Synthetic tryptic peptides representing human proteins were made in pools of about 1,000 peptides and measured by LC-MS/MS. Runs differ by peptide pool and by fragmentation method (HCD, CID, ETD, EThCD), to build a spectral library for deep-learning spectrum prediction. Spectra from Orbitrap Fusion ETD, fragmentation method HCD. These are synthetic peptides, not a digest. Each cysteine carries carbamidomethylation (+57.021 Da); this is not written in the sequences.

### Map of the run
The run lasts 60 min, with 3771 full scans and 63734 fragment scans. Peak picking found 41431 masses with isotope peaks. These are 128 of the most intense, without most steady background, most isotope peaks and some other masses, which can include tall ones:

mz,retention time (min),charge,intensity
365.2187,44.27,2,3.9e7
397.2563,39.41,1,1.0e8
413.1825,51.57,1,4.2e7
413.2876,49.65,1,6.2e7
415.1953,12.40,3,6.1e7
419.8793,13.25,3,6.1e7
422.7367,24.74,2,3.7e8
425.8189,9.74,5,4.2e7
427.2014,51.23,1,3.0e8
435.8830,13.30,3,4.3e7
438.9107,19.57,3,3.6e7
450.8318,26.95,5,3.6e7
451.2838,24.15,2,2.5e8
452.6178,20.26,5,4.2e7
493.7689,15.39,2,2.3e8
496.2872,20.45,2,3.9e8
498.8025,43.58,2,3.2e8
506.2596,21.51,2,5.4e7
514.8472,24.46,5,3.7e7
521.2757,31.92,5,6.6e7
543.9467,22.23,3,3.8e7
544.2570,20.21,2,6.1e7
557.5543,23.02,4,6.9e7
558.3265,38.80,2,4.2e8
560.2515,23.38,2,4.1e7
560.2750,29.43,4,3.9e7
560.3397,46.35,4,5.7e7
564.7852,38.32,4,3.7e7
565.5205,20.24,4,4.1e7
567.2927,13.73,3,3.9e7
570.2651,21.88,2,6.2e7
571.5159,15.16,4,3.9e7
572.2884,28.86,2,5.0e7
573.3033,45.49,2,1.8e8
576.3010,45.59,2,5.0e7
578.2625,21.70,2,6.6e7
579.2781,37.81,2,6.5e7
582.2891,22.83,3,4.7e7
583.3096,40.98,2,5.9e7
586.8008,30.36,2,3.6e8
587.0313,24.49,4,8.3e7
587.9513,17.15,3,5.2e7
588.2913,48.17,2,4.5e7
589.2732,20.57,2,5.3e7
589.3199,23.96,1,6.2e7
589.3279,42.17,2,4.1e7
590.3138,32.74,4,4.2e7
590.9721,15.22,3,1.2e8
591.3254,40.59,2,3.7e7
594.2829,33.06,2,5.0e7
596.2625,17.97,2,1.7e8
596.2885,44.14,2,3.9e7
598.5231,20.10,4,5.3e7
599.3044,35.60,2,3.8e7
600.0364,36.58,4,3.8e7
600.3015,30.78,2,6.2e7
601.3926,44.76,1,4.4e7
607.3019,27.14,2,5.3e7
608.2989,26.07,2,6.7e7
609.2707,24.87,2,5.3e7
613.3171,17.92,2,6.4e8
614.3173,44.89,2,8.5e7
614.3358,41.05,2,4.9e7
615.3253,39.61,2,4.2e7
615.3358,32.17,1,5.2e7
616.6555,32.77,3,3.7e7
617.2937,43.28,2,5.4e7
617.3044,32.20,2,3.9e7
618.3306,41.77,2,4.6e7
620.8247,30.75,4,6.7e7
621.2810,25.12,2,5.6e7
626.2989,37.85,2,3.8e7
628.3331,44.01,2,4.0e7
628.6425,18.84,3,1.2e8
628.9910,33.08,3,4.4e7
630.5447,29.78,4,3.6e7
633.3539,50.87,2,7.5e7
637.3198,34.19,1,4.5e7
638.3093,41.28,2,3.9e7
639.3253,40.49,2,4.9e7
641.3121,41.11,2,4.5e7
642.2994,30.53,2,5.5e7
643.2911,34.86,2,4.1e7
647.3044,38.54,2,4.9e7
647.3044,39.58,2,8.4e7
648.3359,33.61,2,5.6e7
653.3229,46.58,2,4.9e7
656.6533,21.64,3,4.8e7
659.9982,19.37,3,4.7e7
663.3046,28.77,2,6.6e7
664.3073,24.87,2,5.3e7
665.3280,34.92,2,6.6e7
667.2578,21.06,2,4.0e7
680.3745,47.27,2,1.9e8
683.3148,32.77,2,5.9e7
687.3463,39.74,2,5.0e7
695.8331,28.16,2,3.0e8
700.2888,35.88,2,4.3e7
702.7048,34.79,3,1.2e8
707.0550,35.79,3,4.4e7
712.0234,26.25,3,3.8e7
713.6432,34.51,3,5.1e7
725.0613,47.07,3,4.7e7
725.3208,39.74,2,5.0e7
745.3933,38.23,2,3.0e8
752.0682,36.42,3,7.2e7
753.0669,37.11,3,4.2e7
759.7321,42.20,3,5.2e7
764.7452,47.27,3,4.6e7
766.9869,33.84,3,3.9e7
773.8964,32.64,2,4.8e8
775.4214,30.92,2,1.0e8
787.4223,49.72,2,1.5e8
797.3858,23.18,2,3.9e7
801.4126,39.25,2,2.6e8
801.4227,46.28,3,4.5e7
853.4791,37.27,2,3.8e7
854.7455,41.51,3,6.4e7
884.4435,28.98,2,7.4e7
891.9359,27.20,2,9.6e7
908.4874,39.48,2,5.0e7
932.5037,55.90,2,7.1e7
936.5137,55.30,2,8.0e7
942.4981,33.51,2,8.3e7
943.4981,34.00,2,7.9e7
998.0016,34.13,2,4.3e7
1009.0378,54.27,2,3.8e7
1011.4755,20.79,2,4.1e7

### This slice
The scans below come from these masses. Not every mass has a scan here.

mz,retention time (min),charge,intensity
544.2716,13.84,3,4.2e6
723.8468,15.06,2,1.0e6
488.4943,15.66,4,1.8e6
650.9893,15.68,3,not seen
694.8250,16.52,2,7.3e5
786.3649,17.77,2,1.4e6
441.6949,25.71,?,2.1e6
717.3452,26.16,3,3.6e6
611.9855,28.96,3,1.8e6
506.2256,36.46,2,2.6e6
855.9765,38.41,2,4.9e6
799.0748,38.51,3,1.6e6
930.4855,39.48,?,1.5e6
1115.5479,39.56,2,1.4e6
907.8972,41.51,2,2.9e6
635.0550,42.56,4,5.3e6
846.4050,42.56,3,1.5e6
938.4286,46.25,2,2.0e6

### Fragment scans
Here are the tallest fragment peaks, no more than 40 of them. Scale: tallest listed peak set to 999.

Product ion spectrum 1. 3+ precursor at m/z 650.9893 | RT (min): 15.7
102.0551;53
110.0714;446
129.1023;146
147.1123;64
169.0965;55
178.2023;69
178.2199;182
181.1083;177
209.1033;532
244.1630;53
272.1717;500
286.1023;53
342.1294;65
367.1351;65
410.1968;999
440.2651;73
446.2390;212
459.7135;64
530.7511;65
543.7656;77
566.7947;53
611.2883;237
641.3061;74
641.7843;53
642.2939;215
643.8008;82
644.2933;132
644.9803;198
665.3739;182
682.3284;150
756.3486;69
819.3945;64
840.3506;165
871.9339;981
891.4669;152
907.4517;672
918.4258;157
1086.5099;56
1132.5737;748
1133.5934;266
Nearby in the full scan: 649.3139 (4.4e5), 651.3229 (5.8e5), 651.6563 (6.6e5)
Explained peaks: 102.0551 -> imm. E, 110.0714 -> imm. H, 169.0965 -> int(PA), 181.1083 -> a2+, 209.1033 -> b2+, 410.1968 -> b8++, 440.2651 -> y4+, 446.2390 -> y9++, 530.7511 -> b11++, 566.7947 -> y12++, 643.8008 -> b13++, 644.9803 -> precursor-H2O+++, 665.3739 -> y7+, 756.3486 -> b16++, 819.3945 -> b8+, 871.9339 -> y18++, 891.4669 -> y9+, 907.4517 -> y19++, 1132.5737 -> y12+, 1133.5934 -> y12+ M+1
Peptide: HAGGQRPDPGSPEGPAPPAR
Match probability: 0.90

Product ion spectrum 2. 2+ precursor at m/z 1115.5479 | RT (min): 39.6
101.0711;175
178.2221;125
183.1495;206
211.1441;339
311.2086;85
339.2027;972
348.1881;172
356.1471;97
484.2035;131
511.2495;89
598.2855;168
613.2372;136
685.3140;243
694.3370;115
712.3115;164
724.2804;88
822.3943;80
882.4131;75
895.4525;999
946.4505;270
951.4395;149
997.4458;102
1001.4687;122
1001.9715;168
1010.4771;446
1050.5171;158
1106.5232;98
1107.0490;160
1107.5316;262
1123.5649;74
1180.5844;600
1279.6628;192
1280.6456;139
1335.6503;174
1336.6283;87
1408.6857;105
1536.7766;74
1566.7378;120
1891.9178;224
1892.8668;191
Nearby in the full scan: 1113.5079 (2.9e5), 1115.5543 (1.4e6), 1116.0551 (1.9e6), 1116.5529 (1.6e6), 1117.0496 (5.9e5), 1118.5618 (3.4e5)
Explained peaks: 101.0711 -> imm. Q, 183.1495 -> a2+, 211.1441 -> b2+, 311.2086 -> a3+, 339.2027 -> b3+, 348.1881 -> y3+, 356.1471 -> int(PEE), 484.2035 -> int(QPEE), 511.2495 -> y4+, 598.2855 -> y5+, 613.2372 -> int(PEEQE), 685.3140 -> y6+, 694.3370 -> b6+, 712.3115 -> int(PEEQEV), 822.3943 -> b7+, 895.4525 -> y8+, 946.4505 -> y17++, 951.4395 -> b8+, 1001.4687 -> y18-H2O++, 1001.9715 -> y18-NH3++, 1010.4771 -> y9+, 1050.5171 -> b9+, 1107.0490 -> precursor-NH3++, 1107.5316 -> b10+, 1123.5649 -> y10+, 1180.5844 -> y11+, 1279.6628 -> y12+, 1280.6456 -> y12+ M+1, 1335.6503 -> b12+, 1408.6857 -> y13+, 1536.7766 -> y14+, 1891.9178 -> y17+
Peptide: PLQPEEQEVGIDPLSSYSNK
Match probability: 0.99

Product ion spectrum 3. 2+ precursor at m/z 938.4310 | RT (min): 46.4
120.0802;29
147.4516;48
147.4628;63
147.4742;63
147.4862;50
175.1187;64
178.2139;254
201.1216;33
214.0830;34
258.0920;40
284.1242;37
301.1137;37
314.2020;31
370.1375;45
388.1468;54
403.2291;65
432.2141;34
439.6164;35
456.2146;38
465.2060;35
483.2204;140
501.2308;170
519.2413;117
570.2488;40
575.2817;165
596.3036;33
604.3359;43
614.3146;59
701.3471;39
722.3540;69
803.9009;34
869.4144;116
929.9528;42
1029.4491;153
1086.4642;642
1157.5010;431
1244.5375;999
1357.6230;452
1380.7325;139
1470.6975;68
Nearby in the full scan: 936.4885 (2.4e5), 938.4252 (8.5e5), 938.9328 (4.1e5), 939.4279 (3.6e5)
Explained peaks: 120.0802 -> imm. F, 175.1187 -> y1+, 201.1216 -> int(SL), 214.0830 -> b3-H2O+, 301.1137 -> b4-H2O+, 314.2020 -> int(SLL), 388.1468 -> b5-H2O+, 403.2291 -> y3+, 501.2308 -> b6-H2O+, 519.2413 -> b6+, 570.2488 -> y10-H2O++, 575.2817 -> y5+, 614.3146 -> b7-H2O+, 701.3471 -> b8-H2O+, 722.3540 -> y6+, 869.4144 -> y7+, 1029.4491 -> y8+, 1086.4642 -> y9+, 1157.5010 -> y10+, 1244.5375 -> y11+, 1357.6230 -> y12+, 1470.6975 -> y13+
Peptide: GSSSSLLSAGCFFGDEVR
Match probability: 0.99

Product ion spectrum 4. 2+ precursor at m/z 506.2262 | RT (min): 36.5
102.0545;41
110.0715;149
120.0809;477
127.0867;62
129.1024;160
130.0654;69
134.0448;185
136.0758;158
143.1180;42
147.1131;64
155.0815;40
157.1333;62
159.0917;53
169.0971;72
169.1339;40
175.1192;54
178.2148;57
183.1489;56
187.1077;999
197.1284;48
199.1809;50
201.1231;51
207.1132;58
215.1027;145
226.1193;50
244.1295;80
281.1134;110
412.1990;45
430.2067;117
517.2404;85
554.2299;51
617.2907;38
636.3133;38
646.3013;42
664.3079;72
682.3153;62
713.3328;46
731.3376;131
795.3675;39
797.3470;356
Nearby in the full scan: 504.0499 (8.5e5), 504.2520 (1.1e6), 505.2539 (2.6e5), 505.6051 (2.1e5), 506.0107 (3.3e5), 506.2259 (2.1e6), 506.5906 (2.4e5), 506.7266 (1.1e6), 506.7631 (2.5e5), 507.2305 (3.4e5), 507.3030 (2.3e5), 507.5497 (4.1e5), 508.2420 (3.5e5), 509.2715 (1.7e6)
Explained peaks: 120.0809 -> imm. F, 134.0448 -> y1+, 159.0917 -> imm. W, 187.1077 -> a2+, 215.1027 -> b2+, 244.1295 -> int(DK), 281.1134 -> y2+, 430.2067 -> int(DKW), 517.2404 -> int(DKWS), 554.2299 -> y4+, 664.3079 -> y5-H2O+, 682.3153 -> y5+, 713.3328 -> b6-H2O+, 731.3376 -> b6+, 797.3470 -> y6+
Peptide: DVDKWSFD
Match probability: 0.99

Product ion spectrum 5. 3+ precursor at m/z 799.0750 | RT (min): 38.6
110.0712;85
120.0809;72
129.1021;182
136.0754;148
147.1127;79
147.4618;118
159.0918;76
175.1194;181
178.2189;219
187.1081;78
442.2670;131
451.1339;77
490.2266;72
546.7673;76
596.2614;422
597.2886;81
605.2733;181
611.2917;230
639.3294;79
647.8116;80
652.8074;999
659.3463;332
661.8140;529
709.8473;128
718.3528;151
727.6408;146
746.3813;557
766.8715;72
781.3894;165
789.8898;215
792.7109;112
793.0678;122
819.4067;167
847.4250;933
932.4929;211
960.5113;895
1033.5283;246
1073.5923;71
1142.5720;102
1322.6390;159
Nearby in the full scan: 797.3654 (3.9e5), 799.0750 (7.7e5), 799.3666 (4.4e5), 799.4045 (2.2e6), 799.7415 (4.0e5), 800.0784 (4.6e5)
Explained peaks: 110.0712 -> imm. H, 175.1194 -> y1+, 546.7673 -> b9++, 611.2917 -> b10++, 652.8074 -> b11-H2O++, 659.3463 -> y6+, 661.8140 -> b11++, 709.8473 -> b12-NH3++, 718.3528 -> b12++, 746.3813 -> y7+, 793.0678 -> precursor-H2O+++, 819.4067 -> b7+, 847.4250 -> y8+, 932.4929 -> b8+, 960.5113 -> y9+, 1033.5283 -> y18-NH3++, 1073.5923 -> y10+
Peptide: PQSHIQQICETILTSGENLAR
Match probability: 0.99

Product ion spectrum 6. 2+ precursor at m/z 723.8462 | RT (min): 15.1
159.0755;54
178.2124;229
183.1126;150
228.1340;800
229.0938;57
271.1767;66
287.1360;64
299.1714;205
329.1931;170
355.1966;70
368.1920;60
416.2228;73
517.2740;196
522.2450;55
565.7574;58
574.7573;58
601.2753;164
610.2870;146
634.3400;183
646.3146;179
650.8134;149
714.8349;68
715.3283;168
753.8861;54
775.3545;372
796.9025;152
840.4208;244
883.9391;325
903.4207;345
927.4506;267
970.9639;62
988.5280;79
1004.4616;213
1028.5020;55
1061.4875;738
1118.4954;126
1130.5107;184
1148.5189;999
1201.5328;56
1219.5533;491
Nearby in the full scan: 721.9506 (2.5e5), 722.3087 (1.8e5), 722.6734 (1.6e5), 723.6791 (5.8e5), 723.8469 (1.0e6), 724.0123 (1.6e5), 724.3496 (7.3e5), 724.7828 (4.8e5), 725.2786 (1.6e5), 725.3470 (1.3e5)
Explained peaks: 159.0755 -> int(AS), 228.1340 -> b3+, 271.1767 -> a4+, 287.1360 -> int(GTQ), 299.1714 -> b4+, 329.1931 -> y3+, 368.1920 -> b5-H2O+, 416.2228 -> y4+, 517.2740 -> y5+, 522.2450 -> y10-H2O++, 565.7574 -> y11-H2O++, 574.7573 -> y11++, 601.2753 -> y12-H2O++, 610.2870 -> y12++, 646.3146 -> y6+, 650.8134 -> y13-H2O++, 714.8349 -> precursor-H2O++, 715.3283 -> precursor-NH3++, 775.3545 -> y7+, 903.4207 -> y8+, 1004.4616 -> y9+, 1061.4875 -> y10+, 1118.4954 -> b12+, 1130.5107 -> y11-H2O+, 1148.5189 -> y11+, 1201.5328 -> y12-H2O+, 1219.5533 -> y12+
Peptide: GAVASGTQEETSGPR
Match probability: 0.99

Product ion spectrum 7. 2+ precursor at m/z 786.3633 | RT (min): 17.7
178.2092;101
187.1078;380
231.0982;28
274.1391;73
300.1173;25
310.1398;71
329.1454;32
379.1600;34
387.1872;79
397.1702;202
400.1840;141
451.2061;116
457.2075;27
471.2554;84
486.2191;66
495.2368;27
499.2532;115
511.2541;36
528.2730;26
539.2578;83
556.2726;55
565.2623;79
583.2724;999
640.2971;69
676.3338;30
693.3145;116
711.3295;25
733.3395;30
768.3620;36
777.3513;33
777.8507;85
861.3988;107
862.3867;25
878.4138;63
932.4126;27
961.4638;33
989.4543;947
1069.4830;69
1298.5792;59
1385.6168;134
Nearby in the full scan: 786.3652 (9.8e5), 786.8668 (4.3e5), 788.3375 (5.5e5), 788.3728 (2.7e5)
Explained peaks: 187.1078 -> y2+, 274.1391 -> y3+, 300.1173 -> int(PDS), 310.1398 -> int(PPD), 397.1702 -> int(PPDS), 451.2061 -> b6+, 486.2191 -> y5+, 495.2368 -> b13++, 565.2623 -> y6-H2O+, 583.2724 -> y6+, 693.3145 -> b17++, 711.3295 -> y7+, 733.3395 -> b10+, 777.3513 -> precursor-H2O++, 777.8507 -> precursor-NH3++, 861.3988 -> b12+, 878.4138 -> y10-H2O+, 961.4638 -> a13+, 989.4543 -> b13+, 1069.4830 -> b14-NH3+, 1298.5792 -> b16+, 1385.6168 -> b17+
Peptide: GAGAGHPGAGGAQPPDSPA
Match probability: 0.90

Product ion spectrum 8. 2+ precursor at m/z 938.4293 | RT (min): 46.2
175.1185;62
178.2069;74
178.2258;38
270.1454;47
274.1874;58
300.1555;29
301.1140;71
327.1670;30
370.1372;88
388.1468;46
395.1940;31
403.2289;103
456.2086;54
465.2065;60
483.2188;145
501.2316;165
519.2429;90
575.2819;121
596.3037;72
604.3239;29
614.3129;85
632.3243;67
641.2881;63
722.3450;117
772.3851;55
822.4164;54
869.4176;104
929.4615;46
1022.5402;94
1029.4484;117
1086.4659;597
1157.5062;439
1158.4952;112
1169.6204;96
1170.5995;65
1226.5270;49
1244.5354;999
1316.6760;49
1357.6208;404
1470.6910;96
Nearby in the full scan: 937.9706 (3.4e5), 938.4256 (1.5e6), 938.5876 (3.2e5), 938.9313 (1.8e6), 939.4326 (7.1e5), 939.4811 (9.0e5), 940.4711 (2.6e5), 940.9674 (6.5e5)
Same precursor as scan 3 and at about the same time. Shared peaks include scan 3's y6+, y7+, y8+, y9+, y10+, y11+, y12+ and y13+.
Explained peaks: 175.1185 -> y1+, 274.1874 -> y2+, 301.1140 -> b4-H2O+, 388.1468 -> b5-H2O+, 403.2289 -> y3+, 501.2316 -> b6-H2O+, 519.2429 -> b6+, 575.2819 -> y5+, 604.3239 -> a7+, 614.3129 -> b7-H2O+, 632.3243 -> b7+, 722.3450 -> y6+, 772.3851 -> b9-H2O+, 869.4176 -> y7+, 1029.4484 -> y8+, 1086.4659 -> y9+, 1157.5062 -> y10+, 1158.4952 -> y10+ M+1, 1226.5270 -> y11-H2O+, 1244.5354 -> y11+, 1357.6208 -> y12+, 1470.6910 -> y13+
Peptide: GSSSSLLSAGCFFGDEVR
Match probability: 0.99

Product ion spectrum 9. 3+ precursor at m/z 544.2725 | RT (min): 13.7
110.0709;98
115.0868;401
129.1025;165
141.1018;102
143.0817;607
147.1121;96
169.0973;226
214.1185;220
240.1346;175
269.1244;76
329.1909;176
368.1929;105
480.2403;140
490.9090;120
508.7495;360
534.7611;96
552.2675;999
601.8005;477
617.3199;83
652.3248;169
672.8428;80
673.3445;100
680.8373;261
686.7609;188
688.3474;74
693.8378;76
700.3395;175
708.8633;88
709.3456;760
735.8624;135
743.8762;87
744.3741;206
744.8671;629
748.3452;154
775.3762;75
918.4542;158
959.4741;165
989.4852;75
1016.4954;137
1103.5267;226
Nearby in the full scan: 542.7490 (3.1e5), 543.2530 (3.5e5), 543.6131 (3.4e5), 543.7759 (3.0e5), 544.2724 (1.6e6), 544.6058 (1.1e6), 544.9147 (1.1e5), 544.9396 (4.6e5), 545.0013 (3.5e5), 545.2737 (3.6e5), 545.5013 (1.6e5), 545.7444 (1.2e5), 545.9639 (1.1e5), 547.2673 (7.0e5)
Explained peaks: 115.0868 -> a2+, 143.0817 -> b2+, 214.1185 -> b3+, 329.1909 -> y3+, 480.2403 -> y9++, 508.7495 -> y10++, 552.2675 -> y11++, 601.8005 -> y12++, 617.3199 -> y5+, 652.3248 -> y13++, 680.8373 -> y14++, 700.3395 -> b16++, 709.3456 -> y15++, 735.8624 -> y16-H2O++, 744.8671 -> y16++, 959.4741 -> y9+, 1016.4954 -> y10+, 1103.5267 -> y11+
Peptide: AAAGGTVSGPSSACKPGR
Match probability: 0.99

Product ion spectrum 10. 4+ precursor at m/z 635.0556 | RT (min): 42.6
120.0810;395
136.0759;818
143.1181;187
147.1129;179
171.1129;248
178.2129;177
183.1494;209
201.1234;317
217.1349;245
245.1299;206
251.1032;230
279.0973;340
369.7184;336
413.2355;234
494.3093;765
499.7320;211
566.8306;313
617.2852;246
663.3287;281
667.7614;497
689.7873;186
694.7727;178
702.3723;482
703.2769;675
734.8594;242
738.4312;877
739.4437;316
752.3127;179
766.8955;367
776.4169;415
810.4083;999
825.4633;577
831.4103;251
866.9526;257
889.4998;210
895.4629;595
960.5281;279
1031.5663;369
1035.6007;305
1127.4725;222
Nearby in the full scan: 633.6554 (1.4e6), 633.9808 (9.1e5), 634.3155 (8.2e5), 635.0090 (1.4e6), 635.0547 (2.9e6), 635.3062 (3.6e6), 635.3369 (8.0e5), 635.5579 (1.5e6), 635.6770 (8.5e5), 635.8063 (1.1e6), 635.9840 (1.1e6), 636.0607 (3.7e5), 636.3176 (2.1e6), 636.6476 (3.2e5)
Explained peaks: 120.0810 -> imm. F, 136.0759 -> imm. Y, 147.1129 -> y1+, 201.1234 -> int(LS), 217.1349 -> int(PF-CO), 245.1299 -> int(PF), 251.1032 -> a2+, 279.0973 -> b2+, 369.7184 -> y6++, 413.2355 -> y7++, 494.3093 -> y4+, 566.8306 -> y10++, 667.7614 -> b11++, 694.7727 -> b12-NH3++, 703.2769 -> b12++, 738.4312 -> y6+, 739.4437 -> y6+ M+1, 825.4633 -> y7+, 1035.6007 -> y9+
Peptide: YDLANQDHMMDAPPLSPFPHIK
Match probability: 0.90

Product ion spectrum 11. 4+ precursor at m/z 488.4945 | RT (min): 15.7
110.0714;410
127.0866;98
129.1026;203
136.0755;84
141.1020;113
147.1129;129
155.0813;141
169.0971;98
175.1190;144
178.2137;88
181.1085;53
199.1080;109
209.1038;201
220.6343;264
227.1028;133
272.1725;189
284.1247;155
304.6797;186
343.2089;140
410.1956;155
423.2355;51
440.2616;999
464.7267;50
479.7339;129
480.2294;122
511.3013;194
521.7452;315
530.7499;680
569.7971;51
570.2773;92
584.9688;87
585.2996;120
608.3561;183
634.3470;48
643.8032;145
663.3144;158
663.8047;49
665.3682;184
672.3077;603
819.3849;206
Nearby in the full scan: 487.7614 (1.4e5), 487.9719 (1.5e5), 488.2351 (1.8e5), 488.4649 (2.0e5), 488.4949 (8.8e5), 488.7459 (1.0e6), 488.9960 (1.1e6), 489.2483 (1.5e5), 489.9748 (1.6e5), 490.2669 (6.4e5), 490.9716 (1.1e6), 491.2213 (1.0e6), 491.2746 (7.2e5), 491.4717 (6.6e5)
The same neutral mass as scan 1, at another charge and at about the same time. Shared peaks include scan 1's b2+, b8+, b8++, b11++, b13++, y4+ and y7+.
Explained peaks: 110.0714 -> imm. H, 127.0866 -> int(PG-CO), 141.1020 -> int(PA-CO), 155.0813 -> int(PG), 169.0971 -> int(PA), 175.1190 -> y1+, 181.1085 -> a2+, 199.1080 -> int(PE-CO), 209.1038 -> b2+, 220.6343 -> y4++, 227.1028 -> int(PE), 284.1247 -> int(PEG), 304.6797 -> y6++, 343.2089 -> y3+, 410.1956 -> b8++, 423.2355 -> y4-NH3+, 440.2616 -> y4+, 511.3013 -> y5+, 521.7452 -> b11-H2O++, 530.7499 -> b11++, 608.3561 -> y6+, 643.8032 -> b13++, 665.3682 -> y7+, 672.3077 -> b14++, 819.3849 -> b8+
Peptide: HAGGQRPDPGSPEGPAPPAR
Match probability: 0.90

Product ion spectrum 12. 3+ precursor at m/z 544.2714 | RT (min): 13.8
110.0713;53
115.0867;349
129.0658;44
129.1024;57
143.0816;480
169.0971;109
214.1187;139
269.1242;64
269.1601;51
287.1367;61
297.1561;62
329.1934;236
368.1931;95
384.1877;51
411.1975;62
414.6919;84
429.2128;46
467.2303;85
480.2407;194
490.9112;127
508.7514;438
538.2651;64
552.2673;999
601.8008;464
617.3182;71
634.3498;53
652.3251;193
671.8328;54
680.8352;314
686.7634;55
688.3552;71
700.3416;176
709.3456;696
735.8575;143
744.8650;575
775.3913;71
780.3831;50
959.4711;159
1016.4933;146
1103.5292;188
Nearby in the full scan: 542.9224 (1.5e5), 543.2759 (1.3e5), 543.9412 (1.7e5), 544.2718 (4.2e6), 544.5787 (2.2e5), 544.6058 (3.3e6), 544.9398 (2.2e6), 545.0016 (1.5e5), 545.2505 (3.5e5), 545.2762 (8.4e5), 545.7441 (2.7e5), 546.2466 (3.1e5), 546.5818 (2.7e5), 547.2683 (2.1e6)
The same precursor as scan 9 and at about the same time. The peaks in common include that scan's y10++, y11+, y11++, y12++, y13++, y14++, y15++ and y16++.
Explained peaks: 115.0867 -> a2+, 129.0658 -> int(AG), 143.0816 -> b2+, 214.1187 -> b3+, 287.1367 -> int(AGGT), 329.1934 -> y3+, 411.1975 -> b6-H2O+, 429.2128 -> b6+, 480.2407 -> y9++, 508.7514 -> y10++, 538.2651 -> precursor-H2O+++, 552.2673 -> y11++, 601.8008 -> y12++, 617.3182 -> y5+, 652.3251 -> y13++, 671.8328 -> y14-H2O++, 680.8352 -> y14++, 688.3552 -> y6+, 700.3416 -> b16++, 709.3456 -> y15++, 735.8575 -> y16-H2O++, 744.8650 -> y16++, 775.3913 -> y7+, 780.3831 -> y17++, 959.4711 -> y9+, 1016.4933 -> y10+, 1103.5292 -> y11+
Peptide: AAAGGTVSGPSSACKPGR
Match probability: 0.99

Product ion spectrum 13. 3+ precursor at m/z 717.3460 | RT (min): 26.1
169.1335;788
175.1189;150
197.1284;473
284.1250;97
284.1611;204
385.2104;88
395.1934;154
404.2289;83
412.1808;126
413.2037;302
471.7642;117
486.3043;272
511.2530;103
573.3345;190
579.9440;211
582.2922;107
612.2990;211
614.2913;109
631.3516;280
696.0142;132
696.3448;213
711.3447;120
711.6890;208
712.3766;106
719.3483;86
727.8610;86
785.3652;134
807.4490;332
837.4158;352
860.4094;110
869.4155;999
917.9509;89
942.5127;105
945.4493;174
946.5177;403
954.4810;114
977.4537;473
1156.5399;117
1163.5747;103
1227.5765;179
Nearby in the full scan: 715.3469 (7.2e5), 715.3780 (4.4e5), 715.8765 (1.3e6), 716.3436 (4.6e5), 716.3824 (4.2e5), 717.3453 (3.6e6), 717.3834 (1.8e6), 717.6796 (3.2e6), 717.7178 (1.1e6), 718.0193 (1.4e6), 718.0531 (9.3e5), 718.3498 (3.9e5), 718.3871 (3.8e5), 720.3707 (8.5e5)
Explained peaks: 175.1189 -> y1+, 284.1250 -> int(PAD), 385.2104 -> a4+, 395.1934 -> b4-H2O+, 404.2289 -> y7++, 412.1808 -> int(PADQ), 413.2037 -> b4+, 486.3043 -> y4+, 511.2530 -> int(PADQV), 573.3345 -> y5+, 582.2922 -> y11-CH4SO++, 612.2990 -> y17+++, 614.2913 -> y11++, 696.0142 -> precursor-CH4SO+++, 696.3448 -> precursor-CH4SO+++ M+1, 711.3447 -> precursor-H2O+++, 711.6890 -> precursor-H2O+++ M+1, 719.3483 -> y13-NH3++, 727.8610 -> y13++, 785.3652 -> y14++, 807.4490 -> y7+, 837.4158 -> y16-CH4SO++, 860.4094 -> y16-H2O++, 869.4155 -> y16++, 917.9509 -> y17++, 954.4810 -> y8+, 977.4537 -> b10-NH3+, 1156.5399 -> y10+, 1163.5747 -> y11-CH4SO+, 1227.5765 -> y11+
Peptide: VSEPPADQVASDM(+15.99)PHSPTLR
Match probability: 0.99

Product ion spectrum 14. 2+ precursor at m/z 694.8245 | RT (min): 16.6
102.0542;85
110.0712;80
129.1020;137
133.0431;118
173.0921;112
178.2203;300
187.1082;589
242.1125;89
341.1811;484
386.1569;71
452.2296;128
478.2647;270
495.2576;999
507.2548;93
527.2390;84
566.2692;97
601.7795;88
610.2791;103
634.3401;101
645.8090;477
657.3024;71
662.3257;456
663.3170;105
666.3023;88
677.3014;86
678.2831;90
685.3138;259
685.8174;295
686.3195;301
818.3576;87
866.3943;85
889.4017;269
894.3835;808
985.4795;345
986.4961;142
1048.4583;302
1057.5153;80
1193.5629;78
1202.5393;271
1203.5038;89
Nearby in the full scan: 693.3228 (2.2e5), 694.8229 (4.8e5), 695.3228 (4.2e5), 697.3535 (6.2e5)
Explained peaks: 110.0712 -> imm. H, 133.0431 -> imm. C(cam), 173.0921 -> b2+, 187.1082 -> y2+, 341.1811 -> y4+, 386.1569 -> b4-H2O+, 495.2576 -> y6+, 601.7795 -> b13++, 685.8174 -> precursor-H2O++, 686.3195 -> precursor-NH3++, 866.3943 -> a9+, 894.3835 -> b9+, 985.4795 -> y11+, 986.4961 -> y11+ M+1, 1048.4583 -> b11+, 1202.5393 -> b13+
Peptide: ATCAPQHGAPGPGPA
Match probability: 0.85

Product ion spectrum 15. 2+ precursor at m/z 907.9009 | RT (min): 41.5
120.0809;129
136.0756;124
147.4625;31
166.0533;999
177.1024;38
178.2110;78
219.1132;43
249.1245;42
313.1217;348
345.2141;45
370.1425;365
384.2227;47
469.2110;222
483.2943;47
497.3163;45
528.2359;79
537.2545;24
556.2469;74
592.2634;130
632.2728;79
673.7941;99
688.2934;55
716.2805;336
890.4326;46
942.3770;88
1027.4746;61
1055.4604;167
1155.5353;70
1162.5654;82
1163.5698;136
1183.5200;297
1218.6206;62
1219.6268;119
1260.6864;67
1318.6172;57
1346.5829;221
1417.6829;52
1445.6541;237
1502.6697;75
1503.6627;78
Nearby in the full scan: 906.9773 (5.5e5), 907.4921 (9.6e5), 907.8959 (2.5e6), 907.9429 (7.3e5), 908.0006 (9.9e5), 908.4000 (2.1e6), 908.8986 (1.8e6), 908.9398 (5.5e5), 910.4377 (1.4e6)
Explained peaks: 120.0809 -> imm. F, 136.0756 -> imm. Y, 166.0533 -> y1+, 219.1132 -> b2+, 249.1245 -> y2-CH4SO+, 313.1217 -> y2+, 370.1425 -> y3+, 469.2110 -> y4+, 528.2359 -> b9++, 556.2469 -> b5+, 592.2634 -> b10++, 632.2728 -> y5+, 673.7941 -> b11++, 688.2934 -> a6+, 716.2805 -> b6+, 942.3770 -> b8+, 1027.4746 -> a9+, 1055.4604 -> b9+, 1155.5353 -> a10+, 1183.5200 -> b10+, 1346.5829 -> b11+, 1445.6541 -> b12+, 1502.6697 -> b13+, 1503.6627 -> b13+ M+1
Peptide: AFAEHCPELQYVGFM(+15.99)
Match probability: 0.99

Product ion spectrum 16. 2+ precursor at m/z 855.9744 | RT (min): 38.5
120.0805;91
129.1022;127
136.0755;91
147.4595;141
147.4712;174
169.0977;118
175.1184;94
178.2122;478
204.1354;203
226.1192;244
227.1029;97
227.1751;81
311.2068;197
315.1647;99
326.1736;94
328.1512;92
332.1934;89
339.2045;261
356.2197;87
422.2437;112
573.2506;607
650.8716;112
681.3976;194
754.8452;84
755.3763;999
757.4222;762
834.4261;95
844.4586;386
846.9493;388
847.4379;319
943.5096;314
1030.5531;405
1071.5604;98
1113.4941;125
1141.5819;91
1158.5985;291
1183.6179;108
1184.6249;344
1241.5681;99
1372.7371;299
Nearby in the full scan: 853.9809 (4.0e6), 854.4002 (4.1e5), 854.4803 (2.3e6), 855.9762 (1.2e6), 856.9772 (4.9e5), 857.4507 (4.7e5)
Explained peaks: 129.1022 -> y1-H2O+, 169.0977 -> b2+, 204.1354 -> y2+, 226.1192 -> b3+, 311.2068 -> a4+, 315.1647 -> y3-NH3+, 332.1934 -> y3+, 339.2045 -> b4+, 422.2437 -> b5-H2O+, 681.3976 -> b7+, 757.4222 -> y7+, 844.4586 -> y8+, 943.5096 -> y9+, 1030.5531 -> y10+, 1141.5819 -> y11-NH3+, 1158.5985 -> y11+, 1372.7371 -> y13+
Peptide: PAGLTLQSVSPQSLQGK
Match probability: 0.99

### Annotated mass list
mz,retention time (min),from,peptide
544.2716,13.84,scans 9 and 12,AAAGGTVSGPSSACKPGR
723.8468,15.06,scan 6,GAVASGTQEETSGPR
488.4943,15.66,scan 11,HAGGQRPDPGSPEGPAPPAR
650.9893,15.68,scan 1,HAGGQRPDPGSPEGPAPPAR
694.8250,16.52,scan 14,ATCAPQHGAPGPGPA
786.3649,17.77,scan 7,GAGAGHPGAGGAQPPDSPA
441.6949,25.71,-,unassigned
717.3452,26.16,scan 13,VSEPPADQVASDM(+15.99)PHSPTLR
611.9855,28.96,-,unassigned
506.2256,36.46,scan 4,DVDKWSFD
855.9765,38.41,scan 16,PAGLTLQSVSPQSLQGK
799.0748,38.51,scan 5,PQSHIQQICETILTSGENLAR
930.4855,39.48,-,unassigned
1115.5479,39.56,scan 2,PLQPEEQEVGIDPLSSYSNK
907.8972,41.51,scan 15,AFAEHCPELQYVGFM(+15.99)
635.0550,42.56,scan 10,YDLANQDHMMDAPPLSPFPHIK
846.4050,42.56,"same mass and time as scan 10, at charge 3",YDLANQDHMMDAPPLSPFPHIK
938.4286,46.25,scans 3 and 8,GSSSSLLSAGCFFGDEVR